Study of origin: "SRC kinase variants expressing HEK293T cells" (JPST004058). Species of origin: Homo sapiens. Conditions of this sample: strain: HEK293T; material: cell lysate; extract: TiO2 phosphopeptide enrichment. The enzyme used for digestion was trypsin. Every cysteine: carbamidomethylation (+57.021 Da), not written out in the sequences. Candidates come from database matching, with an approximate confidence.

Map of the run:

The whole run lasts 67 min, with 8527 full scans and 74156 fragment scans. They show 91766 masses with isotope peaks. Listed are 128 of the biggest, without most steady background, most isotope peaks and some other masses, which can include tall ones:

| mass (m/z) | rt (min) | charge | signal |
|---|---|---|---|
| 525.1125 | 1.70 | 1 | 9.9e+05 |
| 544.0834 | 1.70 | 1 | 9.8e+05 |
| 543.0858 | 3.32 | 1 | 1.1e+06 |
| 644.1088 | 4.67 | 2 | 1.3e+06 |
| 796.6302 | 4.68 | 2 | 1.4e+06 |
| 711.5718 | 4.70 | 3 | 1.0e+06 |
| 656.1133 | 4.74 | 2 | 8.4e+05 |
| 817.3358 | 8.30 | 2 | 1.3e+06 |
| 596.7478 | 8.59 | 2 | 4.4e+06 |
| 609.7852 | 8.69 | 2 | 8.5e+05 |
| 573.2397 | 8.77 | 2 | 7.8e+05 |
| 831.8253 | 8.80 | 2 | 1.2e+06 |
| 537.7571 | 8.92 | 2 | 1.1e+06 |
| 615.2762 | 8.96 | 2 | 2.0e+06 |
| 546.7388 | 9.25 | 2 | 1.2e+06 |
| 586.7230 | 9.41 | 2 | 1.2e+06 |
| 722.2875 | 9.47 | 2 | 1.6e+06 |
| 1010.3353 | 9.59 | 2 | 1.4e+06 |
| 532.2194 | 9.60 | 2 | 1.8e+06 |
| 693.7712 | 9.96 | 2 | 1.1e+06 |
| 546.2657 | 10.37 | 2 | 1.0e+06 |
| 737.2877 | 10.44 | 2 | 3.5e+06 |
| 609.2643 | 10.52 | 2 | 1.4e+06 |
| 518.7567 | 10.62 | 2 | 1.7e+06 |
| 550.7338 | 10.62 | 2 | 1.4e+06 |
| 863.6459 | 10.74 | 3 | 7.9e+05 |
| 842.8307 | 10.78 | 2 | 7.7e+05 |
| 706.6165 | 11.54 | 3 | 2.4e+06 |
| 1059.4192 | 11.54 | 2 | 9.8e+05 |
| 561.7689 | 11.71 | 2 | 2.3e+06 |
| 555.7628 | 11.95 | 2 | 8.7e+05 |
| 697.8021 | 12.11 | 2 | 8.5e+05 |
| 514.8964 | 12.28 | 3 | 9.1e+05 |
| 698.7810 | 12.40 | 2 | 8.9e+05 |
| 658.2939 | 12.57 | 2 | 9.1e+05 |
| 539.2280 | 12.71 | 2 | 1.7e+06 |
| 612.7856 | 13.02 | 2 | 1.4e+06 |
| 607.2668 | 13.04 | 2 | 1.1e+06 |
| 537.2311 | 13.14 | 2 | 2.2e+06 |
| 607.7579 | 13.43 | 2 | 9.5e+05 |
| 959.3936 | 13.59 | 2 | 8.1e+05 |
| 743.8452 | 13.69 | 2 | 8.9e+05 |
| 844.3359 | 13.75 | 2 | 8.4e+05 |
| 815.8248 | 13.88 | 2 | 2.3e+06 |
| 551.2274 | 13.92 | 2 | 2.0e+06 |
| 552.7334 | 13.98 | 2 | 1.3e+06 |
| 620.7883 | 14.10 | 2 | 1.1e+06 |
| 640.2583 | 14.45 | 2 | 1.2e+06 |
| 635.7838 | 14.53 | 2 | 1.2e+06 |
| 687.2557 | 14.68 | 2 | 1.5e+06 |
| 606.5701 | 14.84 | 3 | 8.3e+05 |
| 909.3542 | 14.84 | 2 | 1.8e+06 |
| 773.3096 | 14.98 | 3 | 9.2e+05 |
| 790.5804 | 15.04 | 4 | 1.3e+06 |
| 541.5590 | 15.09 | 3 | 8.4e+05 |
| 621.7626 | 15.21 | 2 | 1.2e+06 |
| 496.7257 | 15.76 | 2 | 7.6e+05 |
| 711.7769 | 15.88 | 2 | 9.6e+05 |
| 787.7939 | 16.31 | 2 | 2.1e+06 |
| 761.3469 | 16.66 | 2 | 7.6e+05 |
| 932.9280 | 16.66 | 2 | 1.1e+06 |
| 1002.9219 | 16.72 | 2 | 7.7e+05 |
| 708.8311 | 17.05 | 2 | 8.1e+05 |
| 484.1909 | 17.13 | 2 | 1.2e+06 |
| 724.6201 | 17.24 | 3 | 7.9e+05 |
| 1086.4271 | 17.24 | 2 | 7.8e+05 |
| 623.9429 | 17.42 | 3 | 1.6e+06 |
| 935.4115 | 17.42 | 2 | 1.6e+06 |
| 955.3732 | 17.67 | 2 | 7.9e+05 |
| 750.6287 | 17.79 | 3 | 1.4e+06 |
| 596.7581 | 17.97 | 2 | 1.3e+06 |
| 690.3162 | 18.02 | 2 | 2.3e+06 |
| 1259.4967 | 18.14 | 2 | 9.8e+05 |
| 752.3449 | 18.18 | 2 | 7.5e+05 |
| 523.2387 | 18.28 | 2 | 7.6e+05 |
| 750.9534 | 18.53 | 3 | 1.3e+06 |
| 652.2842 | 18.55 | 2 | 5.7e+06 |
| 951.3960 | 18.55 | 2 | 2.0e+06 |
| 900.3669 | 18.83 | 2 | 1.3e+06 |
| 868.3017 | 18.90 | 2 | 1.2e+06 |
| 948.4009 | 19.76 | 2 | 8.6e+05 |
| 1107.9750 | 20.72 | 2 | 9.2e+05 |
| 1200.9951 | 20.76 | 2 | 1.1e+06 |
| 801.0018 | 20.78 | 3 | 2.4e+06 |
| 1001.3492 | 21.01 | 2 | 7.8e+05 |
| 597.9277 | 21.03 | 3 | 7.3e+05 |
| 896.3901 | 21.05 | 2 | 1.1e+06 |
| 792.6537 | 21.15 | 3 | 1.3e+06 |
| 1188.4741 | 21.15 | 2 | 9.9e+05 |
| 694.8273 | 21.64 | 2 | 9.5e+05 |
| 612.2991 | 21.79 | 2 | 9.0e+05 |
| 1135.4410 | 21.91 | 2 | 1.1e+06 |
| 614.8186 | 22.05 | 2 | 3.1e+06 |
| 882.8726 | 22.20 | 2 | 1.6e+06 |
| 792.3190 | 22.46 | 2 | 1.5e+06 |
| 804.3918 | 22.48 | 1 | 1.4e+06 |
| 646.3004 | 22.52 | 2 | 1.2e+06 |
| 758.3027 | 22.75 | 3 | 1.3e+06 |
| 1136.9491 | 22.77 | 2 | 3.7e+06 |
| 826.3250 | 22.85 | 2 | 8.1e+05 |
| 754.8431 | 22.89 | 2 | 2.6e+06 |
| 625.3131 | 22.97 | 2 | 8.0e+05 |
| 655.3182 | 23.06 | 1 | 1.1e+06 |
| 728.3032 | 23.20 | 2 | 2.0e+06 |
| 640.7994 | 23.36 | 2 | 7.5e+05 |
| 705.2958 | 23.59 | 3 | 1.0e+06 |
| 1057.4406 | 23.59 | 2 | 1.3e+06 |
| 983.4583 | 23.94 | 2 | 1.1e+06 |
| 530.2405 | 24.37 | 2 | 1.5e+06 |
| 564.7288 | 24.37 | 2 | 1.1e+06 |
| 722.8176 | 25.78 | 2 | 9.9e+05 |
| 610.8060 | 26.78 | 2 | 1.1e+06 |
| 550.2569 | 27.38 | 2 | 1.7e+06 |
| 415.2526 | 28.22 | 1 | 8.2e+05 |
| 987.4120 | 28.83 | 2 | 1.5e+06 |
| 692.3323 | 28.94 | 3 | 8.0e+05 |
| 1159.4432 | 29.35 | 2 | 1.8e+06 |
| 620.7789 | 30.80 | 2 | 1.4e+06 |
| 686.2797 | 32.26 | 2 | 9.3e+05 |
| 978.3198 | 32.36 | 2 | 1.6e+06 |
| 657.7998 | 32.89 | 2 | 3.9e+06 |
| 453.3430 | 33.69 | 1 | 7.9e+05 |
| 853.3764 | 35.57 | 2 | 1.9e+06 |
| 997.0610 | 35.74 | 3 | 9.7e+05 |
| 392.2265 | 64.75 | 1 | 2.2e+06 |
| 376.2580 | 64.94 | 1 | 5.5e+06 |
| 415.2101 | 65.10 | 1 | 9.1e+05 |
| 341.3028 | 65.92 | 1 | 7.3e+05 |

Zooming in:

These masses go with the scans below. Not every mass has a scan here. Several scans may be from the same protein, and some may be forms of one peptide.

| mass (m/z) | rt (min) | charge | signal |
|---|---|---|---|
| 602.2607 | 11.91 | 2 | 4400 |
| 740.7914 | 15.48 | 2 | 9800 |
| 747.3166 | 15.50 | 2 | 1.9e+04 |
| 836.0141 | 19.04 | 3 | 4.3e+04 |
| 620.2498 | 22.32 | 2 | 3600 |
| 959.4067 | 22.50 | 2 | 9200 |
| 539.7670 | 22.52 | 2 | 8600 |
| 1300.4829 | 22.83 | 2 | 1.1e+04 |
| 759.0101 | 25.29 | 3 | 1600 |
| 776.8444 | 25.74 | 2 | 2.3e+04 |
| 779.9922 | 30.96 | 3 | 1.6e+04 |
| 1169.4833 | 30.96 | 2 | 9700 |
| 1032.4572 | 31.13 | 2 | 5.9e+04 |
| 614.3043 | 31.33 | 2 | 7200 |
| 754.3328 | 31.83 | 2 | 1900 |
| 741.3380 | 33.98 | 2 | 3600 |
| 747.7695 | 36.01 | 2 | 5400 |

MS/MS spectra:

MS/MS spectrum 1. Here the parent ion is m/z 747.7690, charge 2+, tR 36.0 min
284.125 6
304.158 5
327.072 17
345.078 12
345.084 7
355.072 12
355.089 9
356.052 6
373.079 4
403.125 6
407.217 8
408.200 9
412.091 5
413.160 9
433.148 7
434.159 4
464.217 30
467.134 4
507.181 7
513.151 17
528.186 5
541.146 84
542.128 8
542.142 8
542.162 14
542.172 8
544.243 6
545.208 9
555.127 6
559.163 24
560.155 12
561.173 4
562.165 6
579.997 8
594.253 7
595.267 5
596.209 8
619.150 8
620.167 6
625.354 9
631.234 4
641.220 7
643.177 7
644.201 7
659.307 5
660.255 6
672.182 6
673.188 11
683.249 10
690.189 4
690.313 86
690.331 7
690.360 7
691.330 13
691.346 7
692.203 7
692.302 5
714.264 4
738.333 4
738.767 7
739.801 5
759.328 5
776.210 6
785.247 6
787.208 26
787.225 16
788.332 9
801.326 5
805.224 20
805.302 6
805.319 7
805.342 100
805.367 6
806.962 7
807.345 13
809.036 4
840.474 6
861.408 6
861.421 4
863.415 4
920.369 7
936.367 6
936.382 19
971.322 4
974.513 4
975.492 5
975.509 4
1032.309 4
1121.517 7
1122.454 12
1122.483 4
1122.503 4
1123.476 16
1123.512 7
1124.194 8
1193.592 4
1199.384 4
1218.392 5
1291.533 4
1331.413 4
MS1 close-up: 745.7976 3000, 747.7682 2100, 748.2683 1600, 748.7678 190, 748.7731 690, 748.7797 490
Proposed sequence: EY(+79.97)WMDPEGEMK [very strong]
From: Activated RNA polymerase II transcriptional coactivator p15 (SUB1, P53999)
Identified fragments: {"284.13": "int(PEG)", "345.08": "a2", "355.07": "b2-18", "373.08": "b2", "464.22": "y4", "541.15": "b3-18", "559.16": "b3", "672.18": "b4-18", "683.25": "y10^2", "690.31": "y6", "738.77": "prec-18^2", "787.21": "b5-18", "805.22": "b5", "805.34": "y7", "936.38": "y8", "1122.45": "y9", "1199.38": "b9-18"}

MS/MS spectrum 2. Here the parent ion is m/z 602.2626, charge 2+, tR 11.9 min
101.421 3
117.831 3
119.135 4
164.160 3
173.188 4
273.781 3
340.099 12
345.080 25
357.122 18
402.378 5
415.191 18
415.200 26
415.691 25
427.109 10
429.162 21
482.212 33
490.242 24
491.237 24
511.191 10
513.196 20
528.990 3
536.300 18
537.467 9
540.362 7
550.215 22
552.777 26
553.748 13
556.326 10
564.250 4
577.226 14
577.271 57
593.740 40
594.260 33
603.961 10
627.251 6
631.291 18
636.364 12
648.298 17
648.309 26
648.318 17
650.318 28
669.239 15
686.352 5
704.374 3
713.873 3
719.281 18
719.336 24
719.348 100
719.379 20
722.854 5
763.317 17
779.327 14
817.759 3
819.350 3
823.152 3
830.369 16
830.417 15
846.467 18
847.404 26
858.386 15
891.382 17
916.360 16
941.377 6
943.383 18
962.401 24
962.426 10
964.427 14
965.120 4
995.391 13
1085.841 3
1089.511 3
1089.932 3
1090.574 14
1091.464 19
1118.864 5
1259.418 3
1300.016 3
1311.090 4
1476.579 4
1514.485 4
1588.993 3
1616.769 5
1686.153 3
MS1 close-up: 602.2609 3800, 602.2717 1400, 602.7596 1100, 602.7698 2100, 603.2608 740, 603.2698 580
Proposed sequence: Y(+79.97)LQAASNNSR [very strong]
From: Zinc finger protein 148 (ZNF148, Q9UQR1)
Identified fragments: {"357.12": "b2", "415.20": "y8-18^2", "415.69": "y8-17^2", "490.24": "y4", "577.27": "y5", "627.25": "b5", "648.31": "y6", "719.35": "y7", "830.37": "y8-17", "847.40": "y8"}

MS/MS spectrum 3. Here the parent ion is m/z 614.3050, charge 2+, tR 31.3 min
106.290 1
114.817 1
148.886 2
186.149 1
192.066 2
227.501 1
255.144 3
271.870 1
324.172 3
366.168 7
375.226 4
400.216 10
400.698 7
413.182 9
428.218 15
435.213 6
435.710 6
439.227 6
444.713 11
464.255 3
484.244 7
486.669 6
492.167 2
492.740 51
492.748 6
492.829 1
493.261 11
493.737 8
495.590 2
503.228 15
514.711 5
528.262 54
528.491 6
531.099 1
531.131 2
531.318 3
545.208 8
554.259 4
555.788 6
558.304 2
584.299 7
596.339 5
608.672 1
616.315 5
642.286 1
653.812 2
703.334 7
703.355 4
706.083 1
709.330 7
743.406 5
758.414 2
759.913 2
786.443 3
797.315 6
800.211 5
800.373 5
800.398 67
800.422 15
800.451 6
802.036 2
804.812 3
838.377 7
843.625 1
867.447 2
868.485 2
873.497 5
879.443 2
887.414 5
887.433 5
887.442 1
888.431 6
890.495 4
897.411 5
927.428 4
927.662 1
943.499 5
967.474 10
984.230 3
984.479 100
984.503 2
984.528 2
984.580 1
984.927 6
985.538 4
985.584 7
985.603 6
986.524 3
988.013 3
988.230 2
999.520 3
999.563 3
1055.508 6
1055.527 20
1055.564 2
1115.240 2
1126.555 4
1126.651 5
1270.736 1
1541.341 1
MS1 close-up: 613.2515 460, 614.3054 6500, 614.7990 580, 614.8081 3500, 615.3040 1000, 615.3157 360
Proposed sequence: TAAPSPSLLY(+79.97)K [very strong]
From: Death-inducer obliterator 1 (DIDO1, Q9BTC0)
Identified fragments: {"400.22": "a5", "400.70": "y6^2", "428.22": "b5", "435.21": "y7-18^2", "435.71": "y7-17^2", "492.74": "y8^2", "503.23": "y3", "528.26": "y9^2", "616.32": "y4", "703.33": "y5", "800.40": "y6", "887.43": "y7", "984.48": "y8", "1055.51": "y9", "1126.56": "y10"}

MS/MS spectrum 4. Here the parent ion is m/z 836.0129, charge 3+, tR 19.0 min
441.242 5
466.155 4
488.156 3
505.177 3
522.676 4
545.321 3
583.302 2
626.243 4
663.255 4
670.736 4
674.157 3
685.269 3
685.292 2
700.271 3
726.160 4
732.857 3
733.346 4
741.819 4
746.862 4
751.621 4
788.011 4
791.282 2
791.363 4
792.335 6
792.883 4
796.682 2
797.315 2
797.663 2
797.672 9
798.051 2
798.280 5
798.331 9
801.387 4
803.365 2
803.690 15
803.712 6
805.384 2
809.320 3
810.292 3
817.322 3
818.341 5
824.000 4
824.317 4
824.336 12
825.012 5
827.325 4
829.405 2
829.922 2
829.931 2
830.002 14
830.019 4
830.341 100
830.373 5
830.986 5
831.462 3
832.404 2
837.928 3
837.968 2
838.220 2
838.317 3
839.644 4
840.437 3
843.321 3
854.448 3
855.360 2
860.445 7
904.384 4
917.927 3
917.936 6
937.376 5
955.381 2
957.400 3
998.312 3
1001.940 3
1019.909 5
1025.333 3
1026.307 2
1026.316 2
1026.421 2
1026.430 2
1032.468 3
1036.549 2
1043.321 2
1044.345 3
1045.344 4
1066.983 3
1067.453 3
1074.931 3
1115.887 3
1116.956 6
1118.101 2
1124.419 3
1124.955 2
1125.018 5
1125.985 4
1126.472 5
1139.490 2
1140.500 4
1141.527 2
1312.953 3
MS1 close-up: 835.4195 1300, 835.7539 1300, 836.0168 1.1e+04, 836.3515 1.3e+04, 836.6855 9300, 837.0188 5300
Proposed sequence: QESCS(+79.97)PHHPQVLAQQGSGSS(+79.97)PK [weak]; QESCS(+79.97)PHHPQVLAQQGS(+79.97)GSSPK [very weak]; QESCS(+79.97)PHHPQVLAQQGSGS(+79.97)SPK [very weak]
These differ only in where the modification sits.
From: Zinc finger protein 687 (ZNF687, Q8N1G0)
Identified fragments, assuming the first: {"441.24": "int(LAQQ)", "505.18": "b4", "791.36": "b14-98^2", "803.37": "prec-98^3", "809.32": "y8-18", "810.29": "y8-17", "827.33": "y8", "830.00": "prec-18^3", "830.34": "prec-17^3", "904.38": "b15^2", "917.94": "y17^2", "937.38": "y9-18", "955.38": "y9", "1025.33": "b8-18", "1026.32": "b8-17", "1026.42": "y10", "1032.47": "y19-98^2", "1043.32": "b8", "1124.96": "y20^2", "1139.49": "y11", "1140.50": "y21-98^2"}

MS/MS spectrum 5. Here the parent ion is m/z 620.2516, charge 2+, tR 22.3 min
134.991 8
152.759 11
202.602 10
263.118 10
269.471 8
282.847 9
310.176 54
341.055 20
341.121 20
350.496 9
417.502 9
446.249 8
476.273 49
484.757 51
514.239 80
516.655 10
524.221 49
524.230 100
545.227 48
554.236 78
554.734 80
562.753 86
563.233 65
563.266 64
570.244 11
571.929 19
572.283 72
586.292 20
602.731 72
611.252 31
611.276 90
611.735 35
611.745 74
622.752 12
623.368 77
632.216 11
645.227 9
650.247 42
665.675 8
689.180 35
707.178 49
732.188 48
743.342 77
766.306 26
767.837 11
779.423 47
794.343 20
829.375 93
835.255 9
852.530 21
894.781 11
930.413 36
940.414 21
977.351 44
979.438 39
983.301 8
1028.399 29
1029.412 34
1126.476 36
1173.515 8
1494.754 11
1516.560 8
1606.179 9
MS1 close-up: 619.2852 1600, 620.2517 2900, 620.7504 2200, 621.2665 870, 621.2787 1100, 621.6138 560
Proposed sequence: NPTS(+79.97)SSEFYK [very weak]; NPTSS(+79.97)SEFYK [very weak]; NPTSSS(+79.97)EFYK [very weak]
These differ only in where the modification sits.
From: Angiomotin (AMOT, Q4VCS5)
Identified fragments, assuming the first: {"310.18": "y2", "514.24": "y9-98^2", "563.23": "y9^2", "586.29": "y4", "611.25": "prec-18^2", "611.74": "prec-17^2", "829.38": "y7-98", "930.41": "y8-98", "1028.40": "y8"}

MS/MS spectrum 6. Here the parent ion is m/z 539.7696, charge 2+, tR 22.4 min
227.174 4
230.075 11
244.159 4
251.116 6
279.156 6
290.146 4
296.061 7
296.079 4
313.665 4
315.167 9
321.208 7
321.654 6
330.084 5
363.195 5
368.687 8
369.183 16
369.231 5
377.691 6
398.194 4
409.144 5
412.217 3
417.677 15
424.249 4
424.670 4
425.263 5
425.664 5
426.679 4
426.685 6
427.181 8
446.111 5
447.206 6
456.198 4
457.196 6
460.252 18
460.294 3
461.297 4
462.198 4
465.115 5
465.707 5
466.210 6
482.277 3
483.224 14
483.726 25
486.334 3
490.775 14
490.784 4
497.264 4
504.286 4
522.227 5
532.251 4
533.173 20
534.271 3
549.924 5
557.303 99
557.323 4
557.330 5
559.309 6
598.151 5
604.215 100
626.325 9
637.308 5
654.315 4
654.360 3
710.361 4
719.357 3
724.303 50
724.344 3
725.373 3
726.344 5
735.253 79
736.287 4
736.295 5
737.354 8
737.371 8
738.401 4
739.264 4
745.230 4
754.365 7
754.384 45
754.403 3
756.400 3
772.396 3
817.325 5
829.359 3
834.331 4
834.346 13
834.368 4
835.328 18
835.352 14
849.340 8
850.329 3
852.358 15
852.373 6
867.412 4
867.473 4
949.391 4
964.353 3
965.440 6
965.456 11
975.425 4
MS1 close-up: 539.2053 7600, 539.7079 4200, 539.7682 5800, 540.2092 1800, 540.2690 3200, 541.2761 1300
Proposed sequence: LLQS(+79.97)PPSTR [very strong]
From: Angiomotin (AMOT, Q4VCS5)
Identified fragments: {"227.17": "b2", "279.16": "y5^2", "313.67": "y6-98^2", "363.20": "y3", "377.69": "y7-98^2", "409.14": "int(LQS(+79.97))", "417.68": "y7-18^2", "424.25": "b4-98", "426.69": "y7^2", "460.25": "y4", "483.22": "y8^2", "490.78": "prec-98^2", "522.23": "b4", "557.30": "y5", "626.33": "y6-98", "724.30": "y6", "754.38": "y7-98", "834.35": "y7-18", "835.33": "y7-17", "852.36": "y7", "867.47": "y8-98", "965.44": "y8"}

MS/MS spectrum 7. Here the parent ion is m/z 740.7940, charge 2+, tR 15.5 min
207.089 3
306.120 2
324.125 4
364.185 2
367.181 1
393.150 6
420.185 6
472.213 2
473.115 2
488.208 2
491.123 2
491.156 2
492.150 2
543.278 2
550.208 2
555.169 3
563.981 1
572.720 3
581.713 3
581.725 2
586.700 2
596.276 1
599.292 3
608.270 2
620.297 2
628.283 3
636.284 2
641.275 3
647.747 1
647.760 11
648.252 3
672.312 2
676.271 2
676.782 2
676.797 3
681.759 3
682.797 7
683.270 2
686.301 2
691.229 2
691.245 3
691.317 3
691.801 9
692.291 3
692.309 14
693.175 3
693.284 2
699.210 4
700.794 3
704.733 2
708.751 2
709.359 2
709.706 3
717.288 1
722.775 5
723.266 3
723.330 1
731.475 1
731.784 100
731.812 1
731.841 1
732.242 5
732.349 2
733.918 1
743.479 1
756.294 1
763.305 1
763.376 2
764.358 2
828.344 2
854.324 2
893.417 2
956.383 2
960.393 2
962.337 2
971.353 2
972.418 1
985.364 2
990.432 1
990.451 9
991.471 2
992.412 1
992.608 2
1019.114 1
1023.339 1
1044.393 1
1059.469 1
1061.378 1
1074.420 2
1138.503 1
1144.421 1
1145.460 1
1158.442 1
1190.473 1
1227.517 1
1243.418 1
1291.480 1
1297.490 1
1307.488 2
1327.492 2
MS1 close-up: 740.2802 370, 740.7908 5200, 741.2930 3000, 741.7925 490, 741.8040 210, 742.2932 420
Proposed sequence: EGHS(+79.97)PEGSTVTYH [very strong]
From: Peroxisomal membrane protein PEX14 (PEX14, O75381)
Identified fragments: {"306.12": "b3-18", "324.13": "b3", "364.19": "int(VTY)", "393.15": "b4-98", "420.19": "y3", "473.12": "b4-18", "491.12": "b4", "572.72": "b11-18^2", "581.73": "b11^2", "620.30": "y5", "647.76": "y11^2", "676.27": "y12^2", "691.80": "prec-98^2", "692.31": "prec-98^2 iso1", "699.21": "b6-18", "731.78": "prec-18^2", "763.31": "b8-98", "764.36": "y7", "893.42": "y8", "962.34": "b9", "990.45": "y9", "1059.47": "y10-98", "1061.38": "b10", "1144.42": "b11-18", "1227.52": "b12-98", "1307.49": "b12-18"}

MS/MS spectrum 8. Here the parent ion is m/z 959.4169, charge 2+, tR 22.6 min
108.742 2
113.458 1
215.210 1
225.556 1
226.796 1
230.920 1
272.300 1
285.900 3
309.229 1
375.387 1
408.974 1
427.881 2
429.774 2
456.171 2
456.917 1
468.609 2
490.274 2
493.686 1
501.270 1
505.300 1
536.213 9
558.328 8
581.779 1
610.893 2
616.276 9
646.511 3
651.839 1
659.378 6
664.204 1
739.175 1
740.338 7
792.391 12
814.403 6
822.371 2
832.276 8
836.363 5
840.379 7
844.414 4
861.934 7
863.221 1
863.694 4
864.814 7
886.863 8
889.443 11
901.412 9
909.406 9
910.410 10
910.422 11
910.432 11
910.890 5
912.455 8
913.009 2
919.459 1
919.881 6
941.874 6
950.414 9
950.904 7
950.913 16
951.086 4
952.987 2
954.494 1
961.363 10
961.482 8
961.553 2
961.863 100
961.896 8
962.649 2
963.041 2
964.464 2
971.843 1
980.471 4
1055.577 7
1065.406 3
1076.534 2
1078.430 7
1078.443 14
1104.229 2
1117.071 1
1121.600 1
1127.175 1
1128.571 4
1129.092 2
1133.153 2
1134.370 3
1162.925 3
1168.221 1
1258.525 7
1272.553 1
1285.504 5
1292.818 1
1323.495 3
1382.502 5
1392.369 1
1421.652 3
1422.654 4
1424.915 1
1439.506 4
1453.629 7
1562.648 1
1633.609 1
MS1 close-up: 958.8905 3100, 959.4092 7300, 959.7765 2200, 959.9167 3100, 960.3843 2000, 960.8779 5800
Proposed sequence: KGSLSSVT(+79.97)PS(+79.97)PTPENEK [weak]
From: Amyloid beta precursor protein binding family B member 2 (APBB2, Q92870), if the peptide is right
Identified fragments: {"659.38": "b7", "814.40": "y7", "822.37": "b8-18", "840.38": "b8", "886.86": "y16-17^2", "910.43": "prec-98^2", "950.41": "prec-18^2", "950.90": "prec-17^2", "950.91": "prec-18^2 iso1", "980.47": "y9-98", "1078.44": "y9", "1285.50": "b12-17"}

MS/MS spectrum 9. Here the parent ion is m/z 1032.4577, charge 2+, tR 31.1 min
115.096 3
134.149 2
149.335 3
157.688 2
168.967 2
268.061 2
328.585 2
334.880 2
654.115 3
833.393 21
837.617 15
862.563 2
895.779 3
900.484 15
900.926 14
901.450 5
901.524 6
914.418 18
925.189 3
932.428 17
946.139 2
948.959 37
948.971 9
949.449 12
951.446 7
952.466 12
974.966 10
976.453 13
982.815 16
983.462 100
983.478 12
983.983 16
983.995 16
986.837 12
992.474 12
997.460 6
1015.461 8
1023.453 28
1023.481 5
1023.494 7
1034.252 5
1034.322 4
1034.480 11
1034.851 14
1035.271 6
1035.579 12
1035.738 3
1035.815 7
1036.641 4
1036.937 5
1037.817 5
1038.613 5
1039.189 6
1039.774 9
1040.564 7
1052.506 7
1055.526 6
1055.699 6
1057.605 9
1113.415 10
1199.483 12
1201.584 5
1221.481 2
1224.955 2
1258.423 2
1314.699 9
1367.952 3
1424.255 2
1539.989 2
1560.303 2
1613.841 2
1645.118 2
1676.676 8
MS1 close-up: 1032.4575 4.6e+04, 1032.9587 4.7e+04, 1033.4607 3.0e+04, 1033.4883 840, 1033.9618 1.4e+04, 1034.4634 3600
Proposed sequence: S(+79.97)PPSSSEIFTPAHEENVR [weak]
From: Mapk-regulated corepressor-interacting protein 1 (MCRIP1, C9JLW8), if the peptide is right
Identified fragments: {"914.42": "b9-98", "948.96": "y17^2", "951.45": "y8", "983.46": "prec-98^2", "1015.46": "b10-98", "1023.45": "prec-18^2", "1052.51": "y9", "1676.68": "b15"}

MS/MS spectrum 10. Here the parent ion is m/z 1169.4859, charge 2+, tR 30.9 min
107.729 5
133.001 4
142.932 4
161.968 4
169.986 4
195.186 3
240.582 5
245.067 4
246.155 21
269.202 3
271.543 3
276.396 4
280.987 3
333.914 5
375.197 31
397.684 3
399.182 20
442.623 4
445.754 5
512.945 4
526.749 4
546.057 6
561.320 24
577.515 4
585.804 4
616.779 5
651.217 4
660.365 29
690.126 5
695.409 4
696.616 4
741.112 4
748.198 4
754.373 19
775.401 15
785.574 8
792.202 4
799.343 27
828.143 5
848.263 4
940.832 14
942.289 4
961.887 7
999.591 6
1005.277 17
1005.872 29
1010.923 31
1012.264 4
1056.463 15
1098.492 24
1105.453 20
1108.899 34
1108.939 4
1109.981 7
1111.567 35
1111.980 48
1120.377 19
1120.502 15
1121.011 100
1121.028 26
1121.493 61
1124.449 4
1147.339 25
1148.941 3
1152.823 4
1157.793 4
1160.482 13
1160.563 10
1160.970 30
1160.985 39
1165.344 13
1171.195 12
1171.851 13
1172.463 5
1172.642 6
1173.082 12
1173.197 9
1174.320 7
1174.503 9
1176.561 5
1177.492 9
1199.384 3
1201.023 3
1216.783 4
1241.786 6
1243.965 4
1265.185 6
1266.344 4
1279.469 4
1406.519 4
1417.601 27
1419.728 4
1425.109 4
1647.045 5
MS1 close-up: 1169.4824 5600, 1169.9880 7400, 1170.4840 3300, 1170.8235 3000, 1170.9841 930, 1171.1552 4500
Proposed sequence: DTTVISHS(+79.97)PNTSY(+79.97)DTALEAR [strong]
From: Angiomotin (AMOT, Q4VCS5)
Identified fragments: {"246.16": "y2", "375.20": "y3", "399.18": "b4-18", "660.37": "y6", "754.37": "b7", "775.40": "y7", "1010.92": "y17^2", "1105.45": "y9", "1111.98": "y19^2", "1120.50": "prec-98^2", "1160.48": "prec-18^2", "1160.97": "prec-17^2", "1417.60": "y12"}

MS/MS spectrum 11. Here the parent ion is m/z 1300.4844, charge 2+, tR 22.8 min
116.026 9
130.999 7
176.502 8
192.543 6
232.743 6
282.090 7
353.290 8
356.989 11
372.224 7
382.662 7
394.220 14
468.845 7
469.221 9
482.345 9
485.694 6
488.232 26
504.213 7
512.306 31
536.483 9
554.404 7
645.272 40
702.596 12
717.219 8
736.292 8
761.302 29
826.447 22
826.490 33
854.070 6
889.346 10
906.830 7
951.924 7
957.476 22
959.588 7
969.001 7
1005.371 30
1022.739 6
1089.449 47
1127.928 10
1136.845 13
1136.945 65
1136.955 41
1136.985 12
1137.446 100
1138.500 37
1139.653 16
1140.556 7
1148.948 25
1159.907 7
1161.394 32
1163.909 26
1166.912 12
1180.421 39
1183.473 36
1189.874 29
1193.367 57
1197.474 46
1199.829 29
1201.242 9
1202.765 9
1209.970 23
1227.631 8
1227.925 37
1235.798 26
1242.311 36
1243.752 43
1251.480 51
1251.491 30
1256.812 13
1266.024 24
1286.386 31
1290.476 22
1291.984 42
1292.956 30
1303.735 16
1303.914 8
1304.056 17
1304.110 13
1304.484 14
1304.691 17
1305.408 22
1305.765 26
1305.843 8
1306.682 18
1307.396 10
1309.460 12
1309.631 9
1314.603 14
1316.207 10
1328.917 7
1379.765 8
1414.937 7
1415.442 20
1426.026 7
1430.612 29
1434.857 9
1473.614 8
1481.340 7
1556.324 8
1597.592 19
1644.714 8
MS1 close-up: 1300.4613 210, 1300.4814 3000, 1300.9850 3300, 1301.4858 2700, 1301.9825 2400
Proposed sequence: none found

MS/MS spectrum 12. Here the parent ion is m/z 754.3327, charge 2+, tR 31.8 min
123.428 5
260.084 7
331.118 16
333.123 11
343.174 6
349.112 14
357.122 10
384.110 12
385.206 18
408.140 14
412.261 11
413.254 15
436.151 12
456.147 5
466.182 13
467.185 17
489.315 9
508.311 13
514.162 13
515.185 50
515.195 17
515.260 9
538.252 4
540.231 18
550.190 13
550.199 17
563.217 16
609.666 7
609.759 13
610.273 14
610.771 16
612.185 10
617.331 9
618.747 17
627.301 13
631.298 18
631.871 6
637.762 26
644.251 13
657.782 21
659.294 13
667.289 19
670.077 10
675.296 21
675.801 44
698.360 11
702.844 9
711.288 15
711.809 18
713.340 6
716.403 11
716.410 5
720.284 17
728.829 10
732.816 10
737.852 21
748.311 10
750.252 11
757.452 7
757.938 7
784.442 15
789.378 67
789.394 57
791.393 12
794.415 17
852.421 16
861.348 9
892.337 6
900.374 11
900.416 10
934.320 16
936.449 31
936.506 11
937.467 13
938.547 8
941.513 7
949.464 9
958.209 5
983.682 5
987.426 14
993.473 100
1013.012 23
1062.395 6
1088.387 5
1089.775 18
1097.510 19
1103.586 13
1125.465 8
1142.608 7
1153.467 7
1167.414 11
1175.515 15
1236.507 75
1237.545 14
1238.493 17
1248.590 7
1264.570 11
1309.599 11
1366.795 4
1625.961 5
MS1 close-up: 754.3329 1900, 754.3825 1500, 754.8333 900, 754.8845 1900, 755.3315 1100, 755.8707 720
Proposed sequence: SAIY(+79.97)GFGDQSNLR [very strong]
From: Saccharopine dehydrogenase-like oxidoreductase (SCCPDH, Q8NBX0)
Identified fragments: {"515.19": "b4", "609.76": "y10-18^2", "617.33": "y5", "618.75": "y10^2", "675.30": "y11^2", "789.38": "y7", "936.45": "y8", "993.47": "y9", "1088.39": "b10-18", "1236.51": "y10"}

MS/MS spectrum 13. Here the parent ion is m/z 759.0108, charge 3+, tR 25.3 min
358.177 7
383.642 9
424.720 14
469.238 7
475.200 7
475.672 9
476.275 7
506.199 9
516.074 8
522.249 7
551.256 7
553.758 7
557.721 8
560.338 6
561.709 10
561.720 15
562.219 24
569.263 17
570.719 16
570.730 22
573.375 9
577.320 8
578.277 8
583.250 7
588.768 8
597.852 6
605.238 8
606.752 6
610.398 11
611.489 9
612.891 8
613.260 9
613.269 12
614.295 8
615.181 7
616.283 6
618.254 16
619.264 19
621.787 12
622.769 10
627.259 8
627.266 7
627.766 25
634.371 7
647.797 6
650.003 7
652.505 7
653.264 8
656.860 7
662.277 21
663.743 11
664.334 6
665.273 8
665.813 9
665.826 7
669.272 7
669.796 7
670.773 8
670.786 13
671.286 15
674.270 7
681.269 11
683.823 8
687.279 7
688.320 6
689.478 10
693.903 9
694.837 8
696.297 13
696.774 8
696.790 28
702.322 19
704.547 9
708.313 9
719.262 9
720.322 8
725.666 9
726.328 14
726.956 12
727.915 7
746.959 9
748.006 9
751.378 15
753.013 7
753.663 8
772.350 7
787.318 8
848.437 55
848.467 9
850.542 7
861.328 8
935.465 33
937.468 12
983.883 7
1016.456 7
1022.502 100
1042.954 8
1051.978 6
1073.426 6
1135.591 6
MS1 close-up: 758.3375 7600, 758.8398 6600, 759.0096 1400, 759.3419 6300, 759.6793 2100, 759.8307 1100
Proposed sequence: TAANKS(+79.97)PCETISSPSSTLESK [strong]
From: Protein TANC1 (TANC1, Q9C0D5)
Identified fragments: {"358.18": "b4", "424.72": "y8^2", "469.24": "b5-17", "476.28": "y4", "561.72": "b10-18^2", "562.22": "b10-17^2", "570.72": "b10^2", "577.32": "y5", "578.28": "b11-98^2", "618.25": "b11-18^2", "621.79": "b12-98^2", "627.27": "b11^2", "653.26": "b6", "662.28": "b12-17^2", "670.79": "b12^2", "671.29": "b12^2 iso1", "751.38": "y7", "753.01": "prec-18^3", "848.44": "y8", "935.47": "y9", "1016.46": "y18^2", "1022.50": "y10", "1042.95": "y19-18^2", "1051.98": "y19^2", "1135.59": "y11"}

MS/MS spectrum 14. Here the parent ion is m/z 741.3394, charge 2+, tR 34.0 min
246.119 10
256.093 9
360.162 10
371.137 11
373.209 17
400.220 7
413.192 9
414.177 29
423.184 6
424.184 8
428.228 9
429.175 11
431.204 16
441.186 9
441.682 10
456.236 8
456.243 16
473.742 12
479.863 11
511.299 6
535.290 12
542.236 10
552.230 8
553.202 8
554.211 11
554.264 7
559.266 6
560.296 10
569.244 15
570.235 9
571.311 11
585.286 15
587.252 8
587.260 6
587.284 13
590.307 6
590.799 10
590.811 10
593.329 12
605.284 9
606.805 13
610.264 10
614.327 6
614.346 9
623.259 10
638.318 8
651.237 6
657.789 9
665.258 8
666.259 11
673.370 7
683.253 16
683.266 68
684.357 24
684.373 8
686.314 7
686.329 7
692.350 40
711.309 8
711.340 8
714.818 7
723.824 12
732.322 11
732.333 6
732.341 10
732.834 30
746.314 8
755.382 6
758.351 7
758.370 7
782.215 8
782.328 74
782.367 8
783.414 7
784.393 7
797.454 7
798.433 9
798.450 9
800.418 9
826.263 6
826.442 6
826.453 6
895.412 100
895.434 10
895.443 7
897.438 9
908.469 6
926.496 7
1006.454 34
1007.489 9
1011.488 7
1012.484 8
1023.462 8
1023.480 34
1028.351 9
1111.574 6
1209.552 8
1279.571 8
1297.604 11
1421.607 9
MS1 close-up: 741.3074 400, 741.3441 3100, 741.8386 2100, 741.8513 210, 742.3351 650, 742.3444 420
Proposed sequence: ANSWQLVET(+79.97)PEK [very strong]
From: Disks large-associated protein 4 (DLGAP4, Q9Y2H0)
Identified fragments: {"256.09": "b3-17", "373.21": "y3", "428.23": "int(WQL)", "441.19": "b4-18", "456.24": "y4-98", "559.27": "a5", "569.24": "b5-18", "570.24": "b5-17", "585.29": "y5-98", "587.26": "b5", "605.28": "y9^2", "665.26": "y5-18", "683.27": "y5", "684.36": "y6-98", "692.35": "prec-98^2", "732.33": "prec-18^2", "732.83": "prec-17^2", "782.33": "y6", "895.41": "y7", "1006.45": "y8-17", "1011.49": "b9-98", "1012.48": "b9-98 iso1", "1023.48": "y8", "1111.57": "y9-98", "1209.55": "y9", "1279.57": "y10-17"}

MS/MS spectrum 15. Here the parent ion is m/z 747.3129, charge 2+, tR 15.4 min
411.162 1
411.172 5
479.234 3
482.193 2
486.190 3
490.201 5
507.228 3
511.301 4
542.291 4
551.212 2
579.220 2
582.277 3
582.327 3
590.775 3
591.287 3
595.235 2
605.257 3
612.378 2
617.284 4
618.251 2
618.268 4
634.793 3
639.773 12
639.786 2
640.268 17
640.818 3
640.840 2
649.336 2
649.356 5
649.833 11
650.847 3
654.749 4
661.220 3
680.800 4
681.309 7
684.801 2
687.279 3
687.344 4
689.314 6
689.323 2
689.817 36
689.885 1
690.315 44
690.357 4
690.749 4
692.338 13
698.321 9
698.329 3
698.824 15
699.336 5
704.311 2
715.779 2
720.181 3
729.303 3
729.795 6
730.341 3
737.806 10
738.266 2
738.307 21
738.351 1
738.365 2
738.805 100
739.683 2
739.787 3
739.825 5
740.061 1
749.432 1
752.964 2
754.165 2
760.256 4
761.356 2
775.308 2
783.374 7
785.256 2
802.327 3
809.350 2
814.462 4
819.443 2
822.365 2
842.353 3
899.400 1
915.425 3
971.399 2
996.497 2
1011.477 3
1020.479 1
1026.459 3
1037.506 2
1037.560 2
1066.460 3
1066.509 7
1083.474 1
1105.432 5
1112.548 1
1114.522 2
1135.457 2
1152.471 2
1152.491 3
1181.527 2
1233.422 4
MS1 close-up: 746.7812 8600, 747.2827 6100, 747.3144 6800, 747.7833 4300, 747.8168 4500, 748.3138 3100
Proposed sequence: QSPGHQS(+79.97)PLAS(+79.97)PK [very strong]
From: Zinc finger protein 687 (ZNF687, Q8N1G0)
Identified fragments: {"411.16": "y3", "479.23": "a5", "482.19": "y4", "490.20": "b5-17", "507.23": "b5", "590.78": "y11-98^2", "617.28": "b6-18", "618.27": "b6-17", "639.77": "y11^2", "692.34": "y6", "698.32": "prec-98^2", "698.82": "prec-98^2 iso1", "704.31": "b7-98", "738.31": "prec-18^2", "738.81": "prec-17^2", "761.36": "y7-98", "785.26": "b7-17", "1026.46": "y9-98", "1083.47": "b10", "1152.49": "b11-98", "1233.42": "b11-17"}

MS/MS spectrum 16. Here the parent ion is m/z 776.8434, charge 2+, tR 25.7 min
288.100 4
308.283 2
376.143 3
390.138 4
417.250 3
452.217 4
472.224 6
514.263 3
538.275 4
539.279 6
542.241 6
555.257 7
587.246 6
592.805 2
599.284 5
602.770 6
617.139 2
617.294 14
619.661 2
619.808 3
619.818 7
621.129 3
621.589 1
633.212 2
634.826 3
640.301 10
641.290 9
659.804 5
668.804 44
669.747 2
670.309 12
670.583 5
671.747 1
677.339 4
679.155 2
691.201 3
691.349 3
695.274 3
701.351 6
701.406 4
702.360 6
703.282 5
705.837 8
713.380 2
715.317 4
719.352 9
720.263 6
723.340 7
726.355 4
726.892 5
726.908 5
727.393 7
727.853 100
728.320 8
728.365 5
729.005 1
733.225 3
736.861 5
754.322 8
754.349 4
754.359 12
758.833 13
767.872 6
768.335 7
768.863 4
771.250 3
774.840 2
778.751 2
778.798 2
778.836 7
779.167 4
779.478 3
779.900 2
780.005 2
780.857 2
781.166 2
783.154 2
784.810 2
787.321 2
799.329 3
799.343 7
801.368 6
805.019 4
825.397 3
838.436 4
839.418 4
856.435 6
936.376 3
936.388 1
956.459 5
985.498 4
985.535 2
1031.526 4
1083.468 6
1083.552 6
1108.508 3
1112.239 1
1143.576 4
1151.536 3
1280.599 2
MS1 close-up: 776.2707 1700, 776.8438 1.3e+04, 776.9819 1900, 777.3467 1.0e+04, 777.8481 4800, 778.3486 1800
Proposed sequence: TDGPVFHS(+79.97)NTLER [moderate]; TDGPVFHSNT(+79.97)LER [very weak]
These differ only in where the modification sits.
From: Angiomotin (AMOT, Q4VCS5)
Identified fragments, assuming the first: {"417.25": "y3", "452.22": "b5-18", "542.24": "y8^2", "599.28": "b6-18", "617.29": "b6", "619.82": "y11-98^2", "640.30": "y10^2", "659.80": "y11-18^2", "668.80": "y11^2", "677.34": "y12-98^2", "701.35": "y6-98", "726.36": "a7", "727.85": "prec-98^2", "754.35": "b7", "768.34": "prec-17^2", "799.33": "y6", "936.39": "y7", "985.50": "y8-98", "1083.47": "y8", "1151.54": "b11-98", "1280.60": "b12-98"}

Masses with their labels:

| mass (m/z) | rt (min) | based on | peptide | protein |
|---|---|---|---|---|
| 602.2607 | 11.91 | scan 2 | Y(+79.97)LQAASNNSR | ZNF148 |
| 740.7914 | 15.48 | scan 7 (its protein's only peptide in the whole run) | EGHS(+79.97)PEGSTVTYH | PEX14 (rests on one peptide) |
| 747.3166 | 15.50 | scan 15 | QSPGHQS(+79.97)PLAS(+79.97)PK | ZNF687 |
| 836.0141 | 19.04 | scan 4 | QESCS(+79.97)PHHPQVLAQQGSGSS(+79.97)PK (site uncertain) | ZNF687 |
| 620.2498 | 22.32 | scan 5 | NPTS(+79.97)SSEFYK (site uncertain) | AMOT |
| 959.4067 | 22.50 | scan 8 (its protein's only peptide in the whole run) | KGSLSSVT(+79.97)PS(+79.97)PTPENEK (only a guess) | APBB2, if the peptide is right (rests on one peptide) |
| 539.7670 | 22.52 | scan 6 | LLQS(+79.97)PPSTR | AMOT |
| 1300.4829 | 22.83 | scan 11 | not assigned | - |
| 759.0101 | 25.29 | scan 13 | TAANKS(+79.97)PCETISSPSSTLESK | TANC1 |
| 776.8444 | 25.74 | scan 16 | TDGPVFHS(+79.97)NTLER (site uncertain) | AMOT |
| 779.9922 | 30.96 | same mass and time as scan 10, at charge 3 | DTTVISHS(+79.97)PNTSY(+79.97)DTALEAR | AMOT |
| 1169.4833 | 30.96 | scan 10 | DTTVISHS(+79.97)PNTSY(+79.97)DTALEAR | AMOT |
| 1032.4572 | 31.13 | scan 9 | S(+79.97)PPSSSEIFTPAHEENVR (uncertain) | MCRIP1, if the peptide is right |
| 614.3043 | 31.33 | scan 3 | TAAPSPSLLY(+79.97)K | DIDO1 |
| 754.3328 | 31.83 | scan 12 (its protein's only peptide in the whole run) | SAIY(+79.97)GFGDQSNLR | SCCPDH (rests on one peptide) |
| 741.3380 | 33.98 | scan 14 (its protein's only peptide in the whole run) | ANSWQLVET(+79.97)PEK | DLGAP4 (rests on one peptide) |
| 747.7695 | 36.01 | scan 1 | EY(+79.97)WMDPEGEMK | SUB1 |

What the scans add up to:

- Scans 4 and 15: 2 peptides of Zinc finger protein 687 (ZNF687, Q8N1G0). These scans cover residues 223-244 and 265-277 of its 1237 residues.
- Scans 5, 6, 10 and 16: 4 peptides of Angiomotin (AMOT, Q4VCS5). These scans cover residues 210-219, 322-330, 707-726 and 1052-1064 of its 1084 residues.